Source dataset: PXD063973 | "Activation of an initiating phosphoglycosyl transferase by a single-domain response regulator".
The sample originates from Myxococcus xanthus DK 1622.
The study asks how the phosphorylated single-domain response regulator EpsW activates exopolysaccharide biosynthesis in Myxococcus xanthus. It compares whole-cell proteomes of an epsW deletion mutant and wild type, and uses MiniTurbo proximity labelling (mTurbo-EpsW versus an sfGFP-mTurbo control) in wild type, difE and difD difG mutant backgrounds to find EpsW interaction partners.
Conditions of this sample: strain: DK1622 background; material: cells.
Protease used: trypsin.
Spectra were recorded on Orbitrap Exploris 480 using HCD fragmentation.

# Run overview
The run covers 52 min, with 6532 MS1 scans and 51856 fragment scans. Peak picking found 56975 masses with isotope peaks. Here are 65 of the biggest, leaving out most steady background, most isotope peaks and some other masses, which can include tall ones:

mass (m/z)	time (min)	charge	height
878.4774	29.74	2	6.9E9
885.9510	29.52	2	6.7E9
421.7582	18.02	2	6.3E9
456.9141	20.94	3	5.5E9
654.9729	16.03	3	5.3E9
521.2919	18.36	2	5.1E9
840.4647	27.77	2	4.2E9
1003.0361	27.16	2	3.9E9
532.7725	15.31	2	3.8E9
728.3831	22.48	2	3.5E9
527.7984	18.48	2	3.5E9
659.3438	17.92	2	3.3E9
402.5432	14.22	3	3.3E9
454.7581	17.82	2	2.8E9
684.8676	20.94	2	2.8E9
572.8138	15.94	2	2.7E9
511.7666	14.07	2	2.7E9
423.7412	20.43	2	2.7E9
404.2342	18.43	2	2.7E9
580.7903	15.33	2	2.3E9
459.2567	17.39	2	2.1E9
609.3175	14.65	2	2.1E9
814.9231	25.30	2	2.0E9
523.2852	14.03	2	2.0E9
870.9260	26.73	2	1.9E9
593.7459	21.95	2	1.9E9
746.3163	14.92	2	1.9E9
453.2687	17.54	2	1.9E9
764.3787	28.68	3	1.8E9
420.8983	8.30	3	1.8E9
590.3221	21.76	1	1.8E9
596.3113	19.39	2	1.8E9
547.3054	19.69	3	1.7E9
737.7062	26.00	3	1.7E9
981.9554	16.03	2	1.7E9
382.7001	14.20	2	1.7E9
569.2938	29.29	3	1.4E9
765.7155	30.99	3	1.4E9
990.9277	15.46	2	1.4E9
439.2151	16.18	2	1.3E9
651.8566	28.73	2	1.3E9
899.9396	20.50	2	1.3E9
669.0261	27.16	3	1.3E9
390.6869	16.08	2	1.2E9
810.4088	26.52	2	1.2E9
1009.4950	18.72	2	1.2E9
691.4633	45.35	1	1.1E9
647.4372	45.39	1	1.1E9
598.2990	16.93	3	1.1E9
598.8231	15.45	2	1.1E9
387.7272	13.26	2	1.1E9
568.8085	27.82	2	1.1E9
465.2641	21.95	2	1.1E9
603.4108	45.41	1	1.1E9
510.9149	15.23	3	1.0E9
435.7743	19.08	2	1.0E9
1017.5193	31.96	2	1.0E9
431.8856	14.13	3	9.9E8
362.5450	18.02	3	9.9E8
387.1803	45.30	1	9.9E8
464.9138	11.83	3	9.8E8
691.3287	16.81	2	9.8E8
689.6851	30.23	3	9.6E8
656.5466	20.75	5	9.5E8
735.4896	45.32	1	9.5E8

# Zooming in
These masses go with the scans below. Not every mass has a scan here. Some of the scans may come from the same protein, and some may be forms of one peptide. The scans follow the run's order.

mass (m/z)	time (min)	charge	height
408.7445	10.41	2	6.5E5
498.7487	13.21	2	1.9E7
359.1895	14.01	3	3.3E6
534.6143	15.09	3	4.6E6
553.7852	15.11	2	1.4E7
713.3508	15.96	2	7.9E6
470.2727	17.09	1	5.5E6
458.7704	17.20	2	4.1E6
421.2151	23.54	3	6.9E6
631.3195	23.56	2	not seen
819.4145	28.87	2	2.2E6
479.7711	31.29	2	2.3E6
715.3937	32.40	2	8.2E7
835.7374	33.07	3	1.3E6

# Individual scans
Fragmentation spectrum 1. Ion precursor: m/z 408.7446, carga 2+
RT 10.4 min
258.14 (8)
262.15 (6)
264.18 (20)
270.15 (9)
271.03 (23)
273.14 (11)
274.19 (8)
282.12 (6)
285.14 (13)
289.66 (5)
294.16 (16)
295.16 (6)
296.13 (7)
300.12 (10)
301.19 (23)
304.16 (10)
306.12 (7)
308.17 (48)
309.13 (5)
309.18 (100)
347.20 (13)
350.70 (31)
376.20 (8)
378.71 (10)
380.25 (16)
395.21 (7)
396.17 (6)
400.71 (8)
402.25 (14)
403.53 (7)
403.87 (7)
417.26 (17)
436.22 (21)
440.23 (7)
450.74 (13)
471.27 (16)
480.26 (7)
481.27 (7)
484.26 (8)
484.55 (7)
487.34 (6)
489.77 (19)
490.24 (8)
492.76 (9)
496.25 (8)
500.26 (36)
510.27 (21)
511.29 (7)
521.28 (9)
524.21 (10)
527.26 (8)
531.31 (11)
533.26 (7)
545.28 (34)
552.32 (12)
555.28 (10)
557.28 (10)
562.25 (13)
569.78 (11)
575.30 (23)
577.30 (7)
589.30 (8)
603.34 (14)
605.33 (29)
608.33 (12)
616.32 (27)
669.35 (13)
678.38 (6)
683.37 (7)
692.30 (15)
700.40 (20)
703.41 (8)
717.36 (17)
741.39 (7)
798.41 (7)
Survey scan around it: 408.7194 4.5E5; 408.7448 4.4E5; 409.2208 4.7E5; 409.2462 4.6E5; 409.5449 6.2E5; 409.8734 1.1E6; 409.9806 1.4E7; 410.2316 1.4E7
Best candidate: unknown

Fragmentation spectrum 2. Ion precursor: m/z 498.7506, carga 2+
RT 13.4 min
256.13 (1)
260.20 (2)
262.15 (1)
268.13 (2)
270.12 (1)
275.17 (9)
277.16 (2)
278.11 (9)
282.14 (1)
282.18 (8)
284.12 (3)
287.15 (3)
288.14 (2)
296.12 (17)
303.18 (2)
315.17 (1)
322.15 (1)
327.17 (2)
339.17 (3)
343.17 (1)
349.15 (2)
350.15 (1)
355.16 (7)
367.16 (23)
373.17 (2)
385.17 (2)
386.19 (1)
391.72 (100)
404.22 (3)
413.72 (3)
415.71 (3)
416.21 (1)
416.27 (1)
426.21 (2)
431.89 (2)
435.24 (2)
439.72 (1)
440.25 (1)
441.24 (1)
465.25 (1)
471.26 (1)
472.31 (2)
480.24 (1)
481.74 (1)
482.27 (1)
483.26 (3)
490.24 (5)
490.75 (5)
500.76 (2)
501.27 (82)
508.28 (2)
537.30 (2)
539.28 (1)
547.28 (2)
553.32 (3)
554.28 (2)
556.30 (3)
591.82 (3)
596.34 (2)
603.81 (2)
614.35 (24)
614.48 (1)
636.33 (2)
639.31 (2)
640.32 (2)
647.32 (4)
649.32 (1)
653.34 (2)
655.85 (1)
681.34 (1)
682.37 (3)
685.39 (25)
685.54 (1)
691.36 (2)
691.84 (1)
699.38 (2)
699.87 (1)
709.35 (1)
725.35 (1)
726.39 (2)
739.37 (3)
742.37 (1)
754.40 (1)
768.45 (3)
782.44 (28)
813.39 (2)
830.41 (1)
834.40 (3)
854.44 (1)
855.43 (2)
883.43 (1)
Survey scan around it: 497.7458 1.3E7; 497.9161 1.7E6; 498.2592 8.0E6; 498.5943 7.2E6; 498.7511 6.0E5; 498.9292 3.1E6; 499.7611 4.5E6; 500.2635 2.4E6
Best candidate: none found

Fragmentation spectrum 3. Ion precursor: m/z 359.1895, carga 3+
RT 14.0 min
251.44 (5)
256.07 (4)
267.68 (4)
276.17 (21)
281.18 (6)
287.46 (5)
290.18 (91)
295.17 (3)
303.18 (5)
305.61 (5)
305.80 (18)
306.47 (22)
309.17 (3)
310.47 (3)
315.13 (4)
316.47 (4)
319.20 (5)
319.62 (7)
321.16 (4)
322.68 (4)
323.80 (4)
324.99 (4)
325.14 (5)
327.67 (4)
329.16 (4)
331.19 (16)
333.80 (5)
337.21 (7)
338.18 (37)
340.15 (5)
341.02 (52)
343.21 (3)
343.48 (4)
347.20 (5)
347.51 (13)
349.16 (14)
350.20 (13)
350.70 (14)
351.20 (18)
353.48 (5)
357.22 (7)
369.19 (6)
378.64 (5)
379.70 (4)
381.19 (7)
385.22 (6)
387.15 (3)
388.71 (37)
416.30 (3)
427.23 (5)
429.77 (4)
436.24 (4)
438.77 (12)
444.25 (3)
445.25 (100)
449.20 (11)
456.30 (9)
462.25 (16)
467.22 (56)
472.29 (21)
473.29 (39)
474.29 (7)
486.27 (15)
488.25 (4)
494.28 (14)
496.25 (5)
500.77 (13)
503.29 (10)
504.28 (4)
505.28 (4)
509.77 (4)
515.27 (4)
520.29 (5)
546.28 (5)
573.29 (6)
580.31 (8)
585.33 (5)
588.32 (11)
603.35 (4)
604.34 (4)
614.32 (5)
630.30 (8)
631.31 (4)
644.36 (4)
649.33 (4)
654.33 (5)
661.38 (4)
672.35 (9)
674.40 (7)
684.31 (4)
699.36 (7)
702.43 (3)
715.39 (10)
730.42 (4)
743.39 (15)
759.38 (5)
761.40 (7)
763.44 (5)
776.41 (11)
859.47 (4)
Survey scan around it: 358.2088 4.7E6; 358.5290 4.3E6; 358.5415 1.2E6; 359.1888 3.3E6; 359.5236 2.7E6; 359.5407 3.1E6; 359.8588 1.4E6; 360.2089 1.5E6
Best candidate: GEIDRWTAK (confident)
From: SsrA-binding protein (smpB, Q1DAN7)
Interpreted peaks:
319.20: y3
505.28: y4
661.38: y5
331.19: y5++
776.41: y6
388.71: y6++
445.25: y7++
509.77: y8++
488.25: y4-NH3
644.36: y5-NH3
759.38: y6-NH3
379.70: y6-H2O++
436.24: y7-H2O++
500.77: y8-H2O++
385.22: internal-IDR
515.27: internal-RWTA
Apparently also in the isolation window: HKDLLEYR (3+), giving y2 338.18, b3 381.19, y3 467.22, b4 494.28, y4 580.31

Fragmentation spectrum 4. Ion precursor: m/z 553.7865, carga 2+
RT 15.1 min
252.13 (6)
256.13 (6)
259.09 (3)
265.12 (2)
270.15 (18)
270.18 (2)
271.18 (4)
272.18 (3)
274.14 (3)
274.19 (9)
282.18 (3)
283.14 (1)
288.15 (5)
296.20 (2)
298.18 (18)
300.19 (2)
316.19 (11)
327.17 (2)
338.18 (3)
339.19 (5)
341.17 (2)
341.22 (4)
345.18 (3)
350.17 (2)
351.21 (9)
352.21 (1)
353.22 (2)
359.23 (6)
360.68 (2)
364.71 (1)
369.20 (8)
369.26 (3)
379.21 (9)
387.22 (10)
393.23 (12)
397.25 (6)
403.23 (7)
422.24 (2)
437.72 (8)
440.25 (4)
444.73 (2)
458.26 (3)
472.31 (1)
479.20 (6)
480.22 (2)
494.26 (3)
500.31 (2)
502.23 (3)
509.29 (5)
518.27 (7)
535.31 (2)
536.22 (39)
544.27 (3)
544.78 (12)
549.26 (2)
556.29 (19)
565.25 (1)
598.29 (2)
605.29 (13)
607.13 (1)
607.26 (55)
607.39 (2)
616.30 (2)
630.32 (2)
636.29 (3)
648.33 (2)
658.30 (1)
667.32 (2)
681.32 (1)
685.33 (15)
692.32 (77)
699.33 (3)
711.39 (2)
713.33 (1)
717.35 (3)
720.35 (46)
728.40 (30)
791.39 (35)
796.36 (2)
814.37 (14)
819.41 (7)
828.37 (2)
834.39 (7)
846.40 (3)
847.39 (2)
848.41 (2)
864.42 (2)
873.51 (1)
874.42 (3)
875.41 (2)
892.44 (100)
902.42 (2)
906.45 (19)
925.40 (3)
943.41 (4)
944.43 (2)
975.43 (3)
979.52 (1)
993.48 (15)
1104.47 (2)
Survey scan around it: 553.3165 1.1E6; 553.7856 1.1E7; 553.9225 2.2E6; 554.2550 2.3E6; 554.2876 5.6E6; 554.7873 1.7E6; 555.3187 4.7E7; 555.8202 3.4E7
Best candidate: ISSVLAGGSC(+57.02)R (probable)
From: Keratin, type I cytoskeletal 14 (KRT14, P02533, Homo sapiens) (or a close relative), a common contaminant
Interpreted peaks:
479.20: y4
536.22: y5
607.26: y6
720.35: y7
360.68: y7++
819.41: y8
906.45: y9
993.48: y10
288.15: b3
387.22: b4
500.31: b5
444.73: y9-H2O++
270.15: b3-H2O
359.23: a4
472.31: a5
544.78: precursor-H2O++
256.13: internal-SSV-H2O
274.14: internal-SSV
282.18: internal-SVL-H2O
300.19: internal-SVL
341.22: internal-VLAG
Apparently also in the isolation window: TDKPSSTEEEYFAR (3+), giving b3 345.18, y3 393.23, y4 556.29, y5 685.33, y6 814.37, y7 943.41, b10 1104.47

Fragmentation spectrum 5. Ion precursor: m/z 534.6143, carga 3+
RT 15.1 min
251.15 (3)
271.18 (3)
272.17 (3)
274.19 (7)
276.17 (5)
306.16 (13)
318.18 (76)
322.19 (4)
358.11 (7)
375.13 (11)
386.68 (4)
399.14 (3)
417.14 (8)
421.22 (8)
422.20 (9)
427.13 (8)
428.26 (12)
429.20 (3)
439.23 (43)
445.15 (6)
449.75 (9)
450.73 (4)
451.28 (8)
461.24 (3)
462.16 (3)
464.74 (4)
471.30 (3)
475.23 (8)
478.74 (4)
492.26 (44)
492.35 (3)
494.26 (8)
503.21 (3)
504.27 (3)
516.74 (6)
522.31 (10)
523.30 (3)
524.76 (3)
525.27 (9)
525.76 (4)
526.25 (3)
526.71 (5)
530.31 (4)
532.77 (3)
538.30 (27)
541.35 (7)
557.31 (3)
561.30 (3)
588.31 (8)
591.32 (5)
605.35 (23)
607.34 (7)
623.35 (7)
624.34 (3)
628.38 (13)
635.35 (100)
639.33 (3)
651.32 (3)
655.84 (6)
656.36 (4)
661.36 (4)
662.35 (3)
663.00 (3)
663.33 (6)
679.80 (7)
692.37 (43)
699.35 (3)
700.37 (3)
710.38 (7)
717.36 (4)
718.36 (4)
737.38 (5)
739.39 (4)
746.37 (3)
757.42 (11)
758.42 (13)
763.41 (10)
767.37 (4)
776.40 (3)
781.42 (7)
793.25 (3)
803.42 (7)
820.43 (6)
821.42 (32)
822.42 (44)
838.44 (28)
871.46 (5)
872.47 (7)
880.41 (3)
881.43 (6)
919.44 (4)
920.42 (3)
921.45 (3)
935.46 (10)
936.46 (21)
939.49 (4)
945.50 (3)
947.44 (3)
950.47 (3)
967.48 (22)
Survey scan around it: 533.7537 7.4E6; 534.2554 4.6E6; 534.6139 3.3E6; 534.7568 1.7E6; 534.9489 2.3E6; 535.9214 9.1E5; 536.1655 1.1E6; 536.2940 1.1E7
Best candidate: TVLHATSAGEPVYTR (confident)
From: Acetyltransferase, GNAT family (MXAN_4161, Q1D4T7)
Interpreted peaks:
276.17: y2
439.23: y3
538.30: y4
635.35: y5
318.18: y5++
821.42: y7
522.31: b5
623.35: b6
710.38: b7
781.42: b8
838.44: b9
967.48: b10
532.77: b11++
421.22: y3-H2O
605.35: b6-H2O
692.37: b7-H2O
763.41: b8-H2O
820.43: b9-H2O
939.49: a10
251.15: internal-LH
322.19: internal-LHA
461.24: internal-PVYT
Apparently also in the isolation window: MNESIAM(+15.99)VR (2+), giving y2 274.19, b3 375.13, b4 462.16, y4 492.26, y8 935.46

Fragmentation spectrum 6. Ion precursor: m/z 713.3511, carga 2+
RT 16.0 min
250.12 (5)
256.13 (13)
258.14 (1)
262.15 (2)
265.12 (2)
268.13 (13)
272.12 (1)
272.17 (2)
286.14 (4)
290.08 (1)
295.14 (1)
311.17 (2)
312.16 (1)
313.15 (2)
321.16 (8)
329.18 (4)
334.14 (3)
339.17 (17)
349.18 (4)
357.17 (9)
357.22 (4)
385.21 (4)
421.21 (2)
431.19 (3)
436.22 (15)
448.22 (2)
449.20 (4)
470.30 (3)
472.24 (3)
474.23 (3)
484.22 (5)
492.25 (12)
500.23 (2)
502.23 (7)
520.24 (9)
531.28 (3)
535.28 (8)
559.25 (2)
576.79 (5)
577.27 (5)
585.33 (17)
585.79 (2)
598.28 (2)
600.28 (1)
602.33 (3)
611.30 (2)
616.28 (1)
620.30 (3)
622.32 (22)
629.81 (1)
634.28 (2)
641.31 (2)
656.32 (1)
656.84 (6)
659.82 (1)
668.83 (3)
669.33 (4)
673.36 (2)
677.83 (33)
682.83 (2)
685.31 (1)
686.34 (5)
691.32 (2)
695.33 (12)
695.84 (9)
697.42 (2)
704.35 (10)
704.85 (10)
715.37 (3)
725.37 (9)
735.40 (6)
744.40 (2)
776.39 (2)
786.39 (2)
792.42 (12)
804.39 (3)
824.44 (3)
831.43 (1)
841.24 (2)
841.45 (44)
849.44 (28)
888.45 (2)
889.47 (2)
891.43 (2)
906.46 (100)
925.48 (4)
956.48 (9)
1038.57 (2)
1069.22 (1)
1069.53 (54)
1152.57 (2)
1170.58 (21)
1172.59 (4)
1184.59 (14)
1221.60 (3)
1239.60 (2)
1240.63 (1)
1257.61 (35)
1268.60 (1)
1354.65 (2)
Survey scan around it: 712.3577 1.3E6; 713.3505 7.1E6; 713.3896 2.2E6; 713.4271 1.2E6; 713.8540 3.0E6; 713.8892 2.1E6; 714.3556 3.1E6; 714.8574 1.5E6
Best candidate: APSTYGGGLSVSSSR (confident)
From: Keratin, type I cytoskeletal 14 (KRT14, P02533, Homo sapiens) (or a close relative), a common contaminant
Interpreted peaks:
262.15: y2
349.18: y3
436.22: y4
622.32: y6
735.40: y7
792.42: y8
849.44: y9
906.46: y10
1069.53: y11
1170.58: y12
585.79: y12++
1257.61: y13
1354.65: y14
677.83: y14++
256.13: b3
520.24: b5
634.28: b7
804.39: b9
891.43: b10
831.43: y9-H2O
888.45: y10-H2O
1152.57: y12-H2O
576.79: y12-H2O++
1239.60: y13-H2O
620.30: y13-H2O++
668.83: y14-H2O++
339.17: b4-H2O
502.23: b5-H2O
559.25: b6-H2O
786.39: b9-H2O
492.25: a5
776.39: a9
704.35: precursor-H2O++
258.14: internal-GLS
265.12: internal-TY
268.13: internal-PST-H2O
286.14: internal-PST
449.20: internal-PSTY
669.33: y14-H2O++ M+1
704.85: precursor-H2O++ M+1

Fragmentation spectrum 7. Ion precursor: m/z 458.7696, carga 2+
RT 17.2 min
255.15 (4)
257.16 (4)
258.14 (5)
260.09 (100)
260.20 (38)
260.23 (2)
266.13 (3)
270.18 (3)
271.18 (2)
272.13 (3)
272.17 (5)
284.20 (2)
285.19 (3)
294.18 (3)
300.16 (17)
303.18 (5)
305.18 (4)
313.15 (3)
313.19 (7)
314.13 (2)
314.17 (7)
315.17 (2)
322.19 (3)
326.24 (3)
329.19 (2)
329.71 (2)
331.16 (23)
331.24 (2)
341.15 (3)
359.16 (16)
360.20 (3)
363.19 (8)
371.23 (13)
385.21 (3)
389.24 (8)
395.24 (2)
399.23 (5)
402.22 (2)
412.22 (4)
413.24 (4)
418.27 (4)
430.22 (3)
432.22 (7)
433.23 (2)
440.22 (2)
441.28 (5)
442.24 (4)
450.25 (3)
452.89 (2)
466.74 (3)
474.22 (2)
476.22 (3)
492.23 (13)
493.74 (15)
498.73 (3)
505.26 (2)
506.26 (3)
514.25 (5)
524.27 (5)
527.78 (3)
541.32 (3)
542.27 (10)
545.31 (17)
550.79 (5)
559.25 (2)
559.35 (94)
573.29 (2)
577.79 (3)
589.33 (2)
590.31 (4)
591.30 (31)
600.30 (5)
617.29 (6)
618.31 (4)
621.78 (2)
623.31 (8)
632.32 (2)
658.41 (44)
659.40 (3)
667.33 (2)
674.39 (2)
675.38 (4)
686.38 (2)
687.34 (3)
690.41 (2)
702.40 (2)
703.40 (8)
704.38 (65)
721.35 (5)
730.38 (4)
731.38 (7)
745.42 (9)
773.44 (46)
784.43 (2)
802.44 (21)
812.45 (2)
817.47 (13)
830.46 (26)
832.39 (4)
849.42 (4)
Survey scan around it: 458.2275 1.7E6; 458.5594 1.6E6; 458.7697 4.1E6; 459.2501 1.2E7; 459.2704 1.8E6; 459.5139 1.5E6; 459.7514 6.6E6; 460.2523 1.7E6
Best candidate: VLIVEDTK (confident)
From: Response regulator CheY4 (cheY4, Q1D8X2)
Interpreted peaks:
363.19: y3
492.23: y4
591.30: y5
704.38: y6
817.47: y7
326.24: b3
474.22: y4-H2O
573.29: y5-H2O
686.38: y6-H2O
Apparently also in the isolation window: SGDVVAELK (2+), giving b3 260.09, y2 260.20, b4 359.16, y3 389.24, y5 559.35, y6 658.41, y7 773.44, y8 830.46

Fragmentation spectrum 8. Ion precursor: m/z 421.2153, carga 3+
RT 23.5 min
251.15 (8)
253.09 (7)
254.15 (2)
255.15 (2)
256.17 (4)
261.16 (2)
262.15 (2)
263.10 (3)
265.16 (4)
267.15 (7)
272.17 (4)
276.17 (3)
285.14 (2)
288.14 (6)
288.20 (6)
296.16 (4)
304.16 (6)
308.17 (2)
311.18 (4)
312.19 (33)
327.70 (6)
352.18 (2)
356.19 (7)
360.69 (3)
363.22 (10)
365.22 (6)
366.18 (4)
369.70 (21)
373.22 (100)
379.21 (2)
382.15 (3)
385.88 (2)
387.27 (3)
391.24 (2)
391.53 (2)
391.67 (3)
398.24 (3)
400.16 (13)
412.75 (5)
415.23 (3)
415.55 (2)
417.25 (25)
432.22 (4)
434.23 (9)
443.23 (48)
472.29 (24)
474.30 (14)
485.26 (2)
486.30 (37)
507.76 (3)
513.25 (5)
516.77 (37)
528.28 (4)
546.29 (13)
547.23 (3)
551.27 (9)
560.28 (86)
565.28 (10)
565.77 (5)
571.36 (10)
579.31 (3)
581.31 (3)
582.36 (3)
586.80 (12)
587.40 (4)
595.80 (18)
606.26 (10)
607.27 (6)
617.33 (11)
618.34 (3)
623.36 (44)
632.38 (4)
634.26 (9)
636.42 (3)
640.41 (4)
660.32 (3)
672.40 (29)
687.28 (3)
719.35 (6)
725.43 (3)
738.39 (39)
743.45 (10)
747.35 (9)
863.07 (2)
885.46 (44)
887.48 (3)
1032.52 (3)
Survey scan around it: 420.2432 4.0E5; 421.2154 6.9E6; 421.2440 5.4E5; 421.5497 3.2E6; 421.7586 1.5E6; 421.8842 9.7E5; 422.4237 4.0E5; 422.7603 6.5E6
Best candidate: AASFFDHLPTR (confident)
From: SsrA-binding protein (smpB, Q1DAN7)
Interpreted peaks:
276.17: y2
373.22: y3
486.30: y4
623.36: y5
312.19: y5++
738.39: y6
369.70: y6++
885.46: y7
443.23: y7++
1032.52: y8
516.77: y8++
560.28: y9++
595.80: y10++
356.19: y3-NH3
360.69: y6-H2O++
434.23: y7-H2O++
507.76: y8-H2O++
551.27: y9-H2O++
586.80: y10-H2O++
251.15: internal-HL
253.09: internal-DH
263.10: internal-FD
366.18: internal-DHL
400.16: internal-FDH
513.25: internal-FDHL
547.23: internal-FFDH

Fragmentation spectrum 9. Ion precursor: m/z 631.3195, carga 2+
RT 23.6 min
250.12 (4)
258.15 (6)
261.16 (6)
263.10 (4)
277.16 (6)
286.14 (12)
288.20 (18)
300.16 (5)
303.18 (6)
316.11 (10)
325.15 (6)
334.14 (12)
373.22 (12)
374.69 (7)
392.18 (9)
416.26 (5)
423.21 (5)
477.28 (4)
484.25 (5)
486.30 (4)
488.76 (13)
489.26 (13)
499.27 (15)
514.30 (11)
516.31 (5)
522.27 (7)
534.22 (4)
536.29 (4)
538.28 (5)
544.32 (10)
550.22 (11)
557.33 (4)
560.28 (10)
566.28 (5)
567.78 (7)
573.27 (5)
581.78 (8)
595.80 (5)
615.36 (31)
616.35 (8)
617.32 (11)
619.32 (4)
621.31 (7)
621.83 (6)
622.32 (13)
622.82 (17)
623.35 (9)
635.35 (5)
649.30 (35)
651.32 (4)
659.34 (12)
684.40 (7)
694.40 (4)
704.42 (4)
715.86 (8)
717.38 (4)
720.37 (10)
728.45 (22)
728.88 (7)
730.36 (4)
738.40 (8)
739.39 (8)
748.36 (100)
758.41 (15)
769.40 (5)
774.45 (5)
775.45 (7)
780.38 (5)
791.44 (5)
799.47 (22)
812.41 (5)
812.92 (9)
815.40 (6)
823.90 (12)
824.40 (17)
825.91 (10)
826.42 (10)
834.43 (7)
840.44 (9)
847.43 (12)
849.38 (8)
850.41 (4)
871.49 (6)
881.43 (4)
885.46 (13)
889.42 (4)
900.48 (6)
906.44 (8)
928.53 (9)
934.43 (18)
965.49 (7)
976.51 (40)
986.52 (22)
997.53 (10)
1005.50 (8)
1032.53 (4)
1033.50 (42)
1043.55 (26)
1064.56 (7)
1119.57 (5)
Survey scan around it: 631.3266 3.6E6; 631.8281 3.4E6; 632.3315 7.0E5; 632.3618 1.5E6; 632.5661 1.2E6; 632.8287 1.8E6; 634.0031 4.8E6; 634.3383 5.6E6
Same neutral mass as scan 8, at another charge and at about the same time. The peaks in common include that scan's y3, y4, y6, y7, y8, y9++ and y10++.
Best candidate: AASFFDHLPTR (probable)
From: SsrA-binding protein (smpB, Q1DAN7)
Interpreted peaks:
373.22: y3
486.30: y4
738.40: y6
885.46: y7
1032.53: y8
1119.57: y9
560.28: y9++
595.80: y10++
889.42: b8
303.18: y5-H2O++
720.37: y6-H2O
622.32: precursor-H2O++
622.82: precursor-H2O++ M+1

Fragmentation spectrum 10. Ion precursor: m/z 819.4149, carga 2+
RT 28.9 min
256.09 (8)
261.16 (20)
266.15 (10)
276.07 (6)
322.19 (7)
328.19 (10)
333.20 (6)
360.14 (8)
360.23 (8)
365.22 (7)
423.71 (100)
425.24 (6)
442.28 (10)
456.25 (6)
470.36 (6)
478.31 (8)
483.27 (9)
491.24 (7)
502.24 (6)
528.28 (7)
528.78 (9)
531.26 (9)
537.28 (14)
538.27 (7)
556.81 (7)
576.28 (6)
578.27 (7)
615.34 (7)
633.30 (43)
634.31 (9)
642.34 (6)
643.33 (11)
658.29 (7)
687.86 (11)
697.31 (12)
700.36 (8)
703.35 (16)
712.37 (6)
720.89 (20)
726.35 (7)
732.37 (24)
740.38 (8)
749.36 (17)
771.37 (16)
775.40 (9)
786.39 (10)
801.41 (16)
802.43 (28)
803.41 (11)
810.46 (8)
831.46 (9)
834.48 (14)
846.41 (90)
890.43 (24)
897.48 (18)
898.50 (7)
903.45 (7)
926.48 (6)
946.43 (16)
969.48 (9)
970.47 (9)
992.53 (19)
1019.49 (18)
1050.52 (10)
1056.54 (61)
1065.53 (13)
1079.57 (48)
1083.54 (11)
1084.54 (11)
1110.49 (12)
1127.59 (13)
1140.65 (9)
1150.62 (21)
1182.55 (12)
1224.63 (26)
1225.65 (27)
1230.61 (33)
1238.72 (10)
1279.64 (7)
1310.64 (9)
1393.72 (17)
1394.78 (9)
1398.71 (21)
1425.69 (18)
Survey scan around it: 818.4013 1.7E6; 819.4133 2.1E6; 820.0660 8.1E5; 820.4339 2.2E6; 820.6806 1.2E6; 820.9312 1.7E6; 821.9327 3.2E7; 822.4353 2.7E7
Best candidate: VLDC(+57.02)ASGTGDLALAFK (probable)
From: Demethylmenaquinone methyltransferase (ubiE, Q1D6K4)
Interpreted peaks:
365.22: y3
478.31: y4
834.48: y8
992.53: y10
1079.57: y11
1150.62: y12
1310.64: y13
1425.69: y14
328.19: b3

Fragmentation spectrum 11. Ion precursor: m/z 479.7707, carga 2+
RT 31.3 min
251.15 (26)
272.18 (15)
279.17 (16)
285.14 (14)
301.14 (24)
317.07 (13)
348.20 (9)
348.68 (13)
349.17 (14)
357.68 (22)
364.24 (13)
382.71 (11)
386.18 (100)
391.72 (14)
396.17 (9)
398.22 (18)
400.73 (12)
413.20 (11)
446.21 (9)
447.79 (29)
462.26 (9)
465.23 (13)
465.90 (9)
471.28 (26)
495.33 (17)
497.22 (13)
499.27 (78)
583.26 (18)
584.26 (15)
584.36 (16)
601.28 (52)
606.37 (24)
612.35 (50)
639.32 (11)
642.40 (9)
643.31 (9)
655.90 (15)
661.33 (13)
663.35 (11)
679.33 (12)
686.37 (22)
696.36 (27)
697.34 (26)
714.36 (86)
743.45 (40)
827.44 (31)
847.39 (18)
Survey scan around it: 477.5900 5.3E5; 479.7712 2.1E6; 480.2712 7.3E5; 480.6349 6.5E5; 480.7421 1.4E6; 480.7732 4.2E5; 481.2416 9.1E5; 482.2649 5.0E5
Best candidate: no reliable match

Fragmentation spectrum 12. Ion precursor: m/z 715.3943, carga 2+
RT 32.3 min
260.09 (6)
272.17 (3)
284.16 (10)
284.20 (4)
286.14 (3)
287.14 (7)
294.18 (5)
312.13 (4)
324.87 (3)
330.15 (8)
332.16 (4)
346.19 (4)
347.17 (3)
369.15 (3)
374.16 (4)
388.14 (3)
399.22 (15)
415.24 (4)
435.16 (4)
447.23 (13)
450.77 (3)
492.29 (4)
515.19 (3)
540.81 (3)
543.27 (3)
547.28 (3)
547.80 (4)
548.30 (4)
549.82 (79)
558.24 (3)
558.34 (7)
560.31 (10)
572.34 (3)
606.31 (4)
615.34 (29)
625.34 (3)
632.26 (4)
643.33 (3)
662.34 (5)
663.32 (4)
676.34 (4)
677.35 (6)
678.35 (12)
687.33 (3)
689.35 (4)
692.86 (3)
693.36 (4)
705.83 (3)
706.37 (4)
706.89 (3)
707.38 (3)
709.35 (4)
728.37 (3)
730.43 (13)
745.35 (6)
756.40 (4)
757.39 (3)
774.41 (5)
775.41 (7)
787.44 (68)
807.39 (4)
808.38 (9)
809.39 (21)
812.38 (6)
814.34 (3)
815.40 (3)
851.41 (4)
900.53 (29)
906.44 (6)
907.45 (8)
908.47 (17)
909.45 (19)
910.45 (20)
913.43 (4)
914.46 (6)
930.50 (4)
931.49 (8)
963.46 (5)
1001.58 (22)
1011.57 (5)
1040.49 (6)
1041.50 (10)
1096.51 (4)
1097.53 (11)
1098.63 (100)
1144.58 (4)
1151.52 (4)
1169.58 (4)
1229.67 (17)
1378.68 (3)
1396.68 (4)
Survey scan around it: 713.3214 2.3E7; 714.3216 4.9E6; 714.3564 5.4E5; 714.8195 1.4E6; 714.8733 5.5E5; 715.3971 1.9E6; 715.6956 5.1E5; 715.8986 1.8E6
Best candidate: TVMPTIGGLLTGNR (confident)
From: Demethylmenaquinone methyltransferase (ubiE, Q1D6K4)
Interpreted peaks:
346.19: y3
447.23: y4
560.31: y5
730.43: y7
787.44: y8
900.53: y9
450.77: y9++
1001.58: y10
1098.63: y11
549.82: y11++
1229.67: y12
615.34: y12++
332.16: b3
757.39: b8
492.29: y10-H2O++
540.81: y11-H2O++
625.34: b6-H2O
706.89: precursor-NH3++
284.20: internal-GLL
330.15: internal-MPT

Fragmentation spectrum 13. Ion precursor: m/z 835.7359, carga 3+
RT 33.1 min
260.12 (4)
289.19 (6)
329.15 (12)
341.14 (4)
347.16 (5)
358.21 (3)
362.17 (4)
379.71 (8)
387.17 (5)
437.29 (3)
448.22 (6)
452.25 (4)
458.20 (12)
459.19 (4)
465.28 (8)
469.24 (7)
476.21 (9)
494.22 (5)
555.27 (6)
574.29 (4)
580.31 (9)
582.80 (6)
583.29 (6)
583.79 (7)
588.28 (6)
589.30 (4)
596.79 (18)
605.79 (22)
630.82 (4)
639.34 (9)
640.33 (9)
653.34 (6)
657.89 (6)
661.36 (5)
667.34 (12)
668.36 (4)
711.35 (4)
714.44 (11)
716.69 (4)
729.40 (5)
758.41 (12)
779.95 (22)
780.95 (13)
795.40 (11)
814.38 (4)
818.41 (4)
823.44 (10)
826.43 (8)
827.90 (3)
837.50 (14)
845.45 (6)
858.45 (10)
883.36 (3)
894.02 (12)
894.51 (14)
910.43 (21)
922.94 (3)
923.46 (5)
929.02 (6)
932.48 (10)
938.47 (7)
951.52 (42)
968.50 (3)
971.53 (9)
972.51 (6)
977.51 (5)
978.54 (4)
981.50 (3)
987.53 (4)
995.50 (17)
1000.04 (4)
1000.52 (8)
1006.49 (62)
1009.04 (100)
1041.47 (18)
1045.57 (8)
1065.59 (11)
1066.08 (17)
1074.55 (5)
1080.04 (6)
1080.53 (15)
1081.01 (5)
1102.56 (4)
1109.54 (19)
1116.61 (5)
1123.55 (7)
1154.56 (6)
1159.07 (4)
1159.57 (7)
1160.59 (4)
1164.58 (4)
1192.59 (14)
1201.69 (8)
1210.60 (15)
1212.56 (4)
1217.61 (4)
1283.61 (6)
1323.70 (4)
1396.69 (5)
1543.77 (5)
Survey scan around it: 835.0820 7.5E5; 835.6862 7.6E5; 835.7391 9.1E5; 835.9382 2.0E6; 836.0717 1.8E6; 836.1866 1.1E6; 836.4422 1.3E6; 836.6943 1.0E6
Best candidate: TSASFPAGDKFLELMDQSGAYAAK (confident)
From: Demethylmenaquinone methyltransferase (ubiE, Q1D6K4)
Interpreted peaks:
289.19: y3
452.25: y4
580.31: y6
667.34: y7
795.40: y8
910.43: y9
1041.47: y10
1154.56: y11
1283.61: y12
1396.69: y13
1543.77: y14
1006.49: y19++
1080.04: y20++
1123.55: y21++
1159.07: y22++
260.12: b3
347.16: b4
494.22: b5
1109.54: b11
555.27: b11++
329.15: b4-H2O
476.21: b5-H2O
469.24: internal-PAGDK
1159.57: y22++ M+1

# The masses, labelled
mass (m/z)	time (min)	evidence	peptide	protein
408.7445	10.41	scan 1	unassigned	-
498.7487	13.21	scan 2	unassigned	-
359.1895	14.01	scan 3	GEIDRWTAK	smpB
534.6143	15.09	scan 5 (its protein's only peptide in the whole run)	TVLHATSAGEPVYTR	Acetyltransferase, GNAT family (Q1D4T7) (rests on one peptide)
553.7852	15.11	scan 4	ISSVLAGGSC(+57.02)R	KRT14 of Homo sapiens (or a close relative), a contaminant
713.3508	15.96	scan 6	APSTYGGGLSVSSSR	KRT14 of Homo sapiens (or a close relative), a contaminant
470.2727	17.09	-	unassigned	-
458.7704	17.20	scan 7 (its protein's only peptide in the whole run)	VLIVEDTK	cheY4 (rests on one peptide)
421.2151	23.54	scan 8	AASFFDHLPTR	smpB
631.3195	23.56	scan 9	AASFFDHLPTR	smpB
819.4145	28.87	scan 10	VLDC(+57.02)ASGTGDLALAFK	ubiE
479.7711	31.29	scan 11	unassigned	-
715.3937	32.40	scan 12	TVMPTIGGLLTGNR	ubiE
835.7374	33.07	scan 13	TSASFPAGDKFLELMDQSGAYAAK	ubiE

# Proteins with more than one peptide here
- Scans 3, 8 and 9: 2 peptides of SsrA-binding protein (smpB, Q1DAN7). These scans cover residues 80-90 and 99-107 of its 162 residues.
- Scans 4 and 6: 2 peptides of Keratin, type I cytoskeletal 14 (KRT14, P02533, Homo sapiens), a common contaminant. These scans cover residues 31-56 of its 472 residues.
- Scans 10, 12 and 13: 3 peptides of Demethylmenaquinone methyltransferase (ubiE, Q1D6K4). These scans cover residues 47-62, 166-179 and 188-211 of its 229 residues.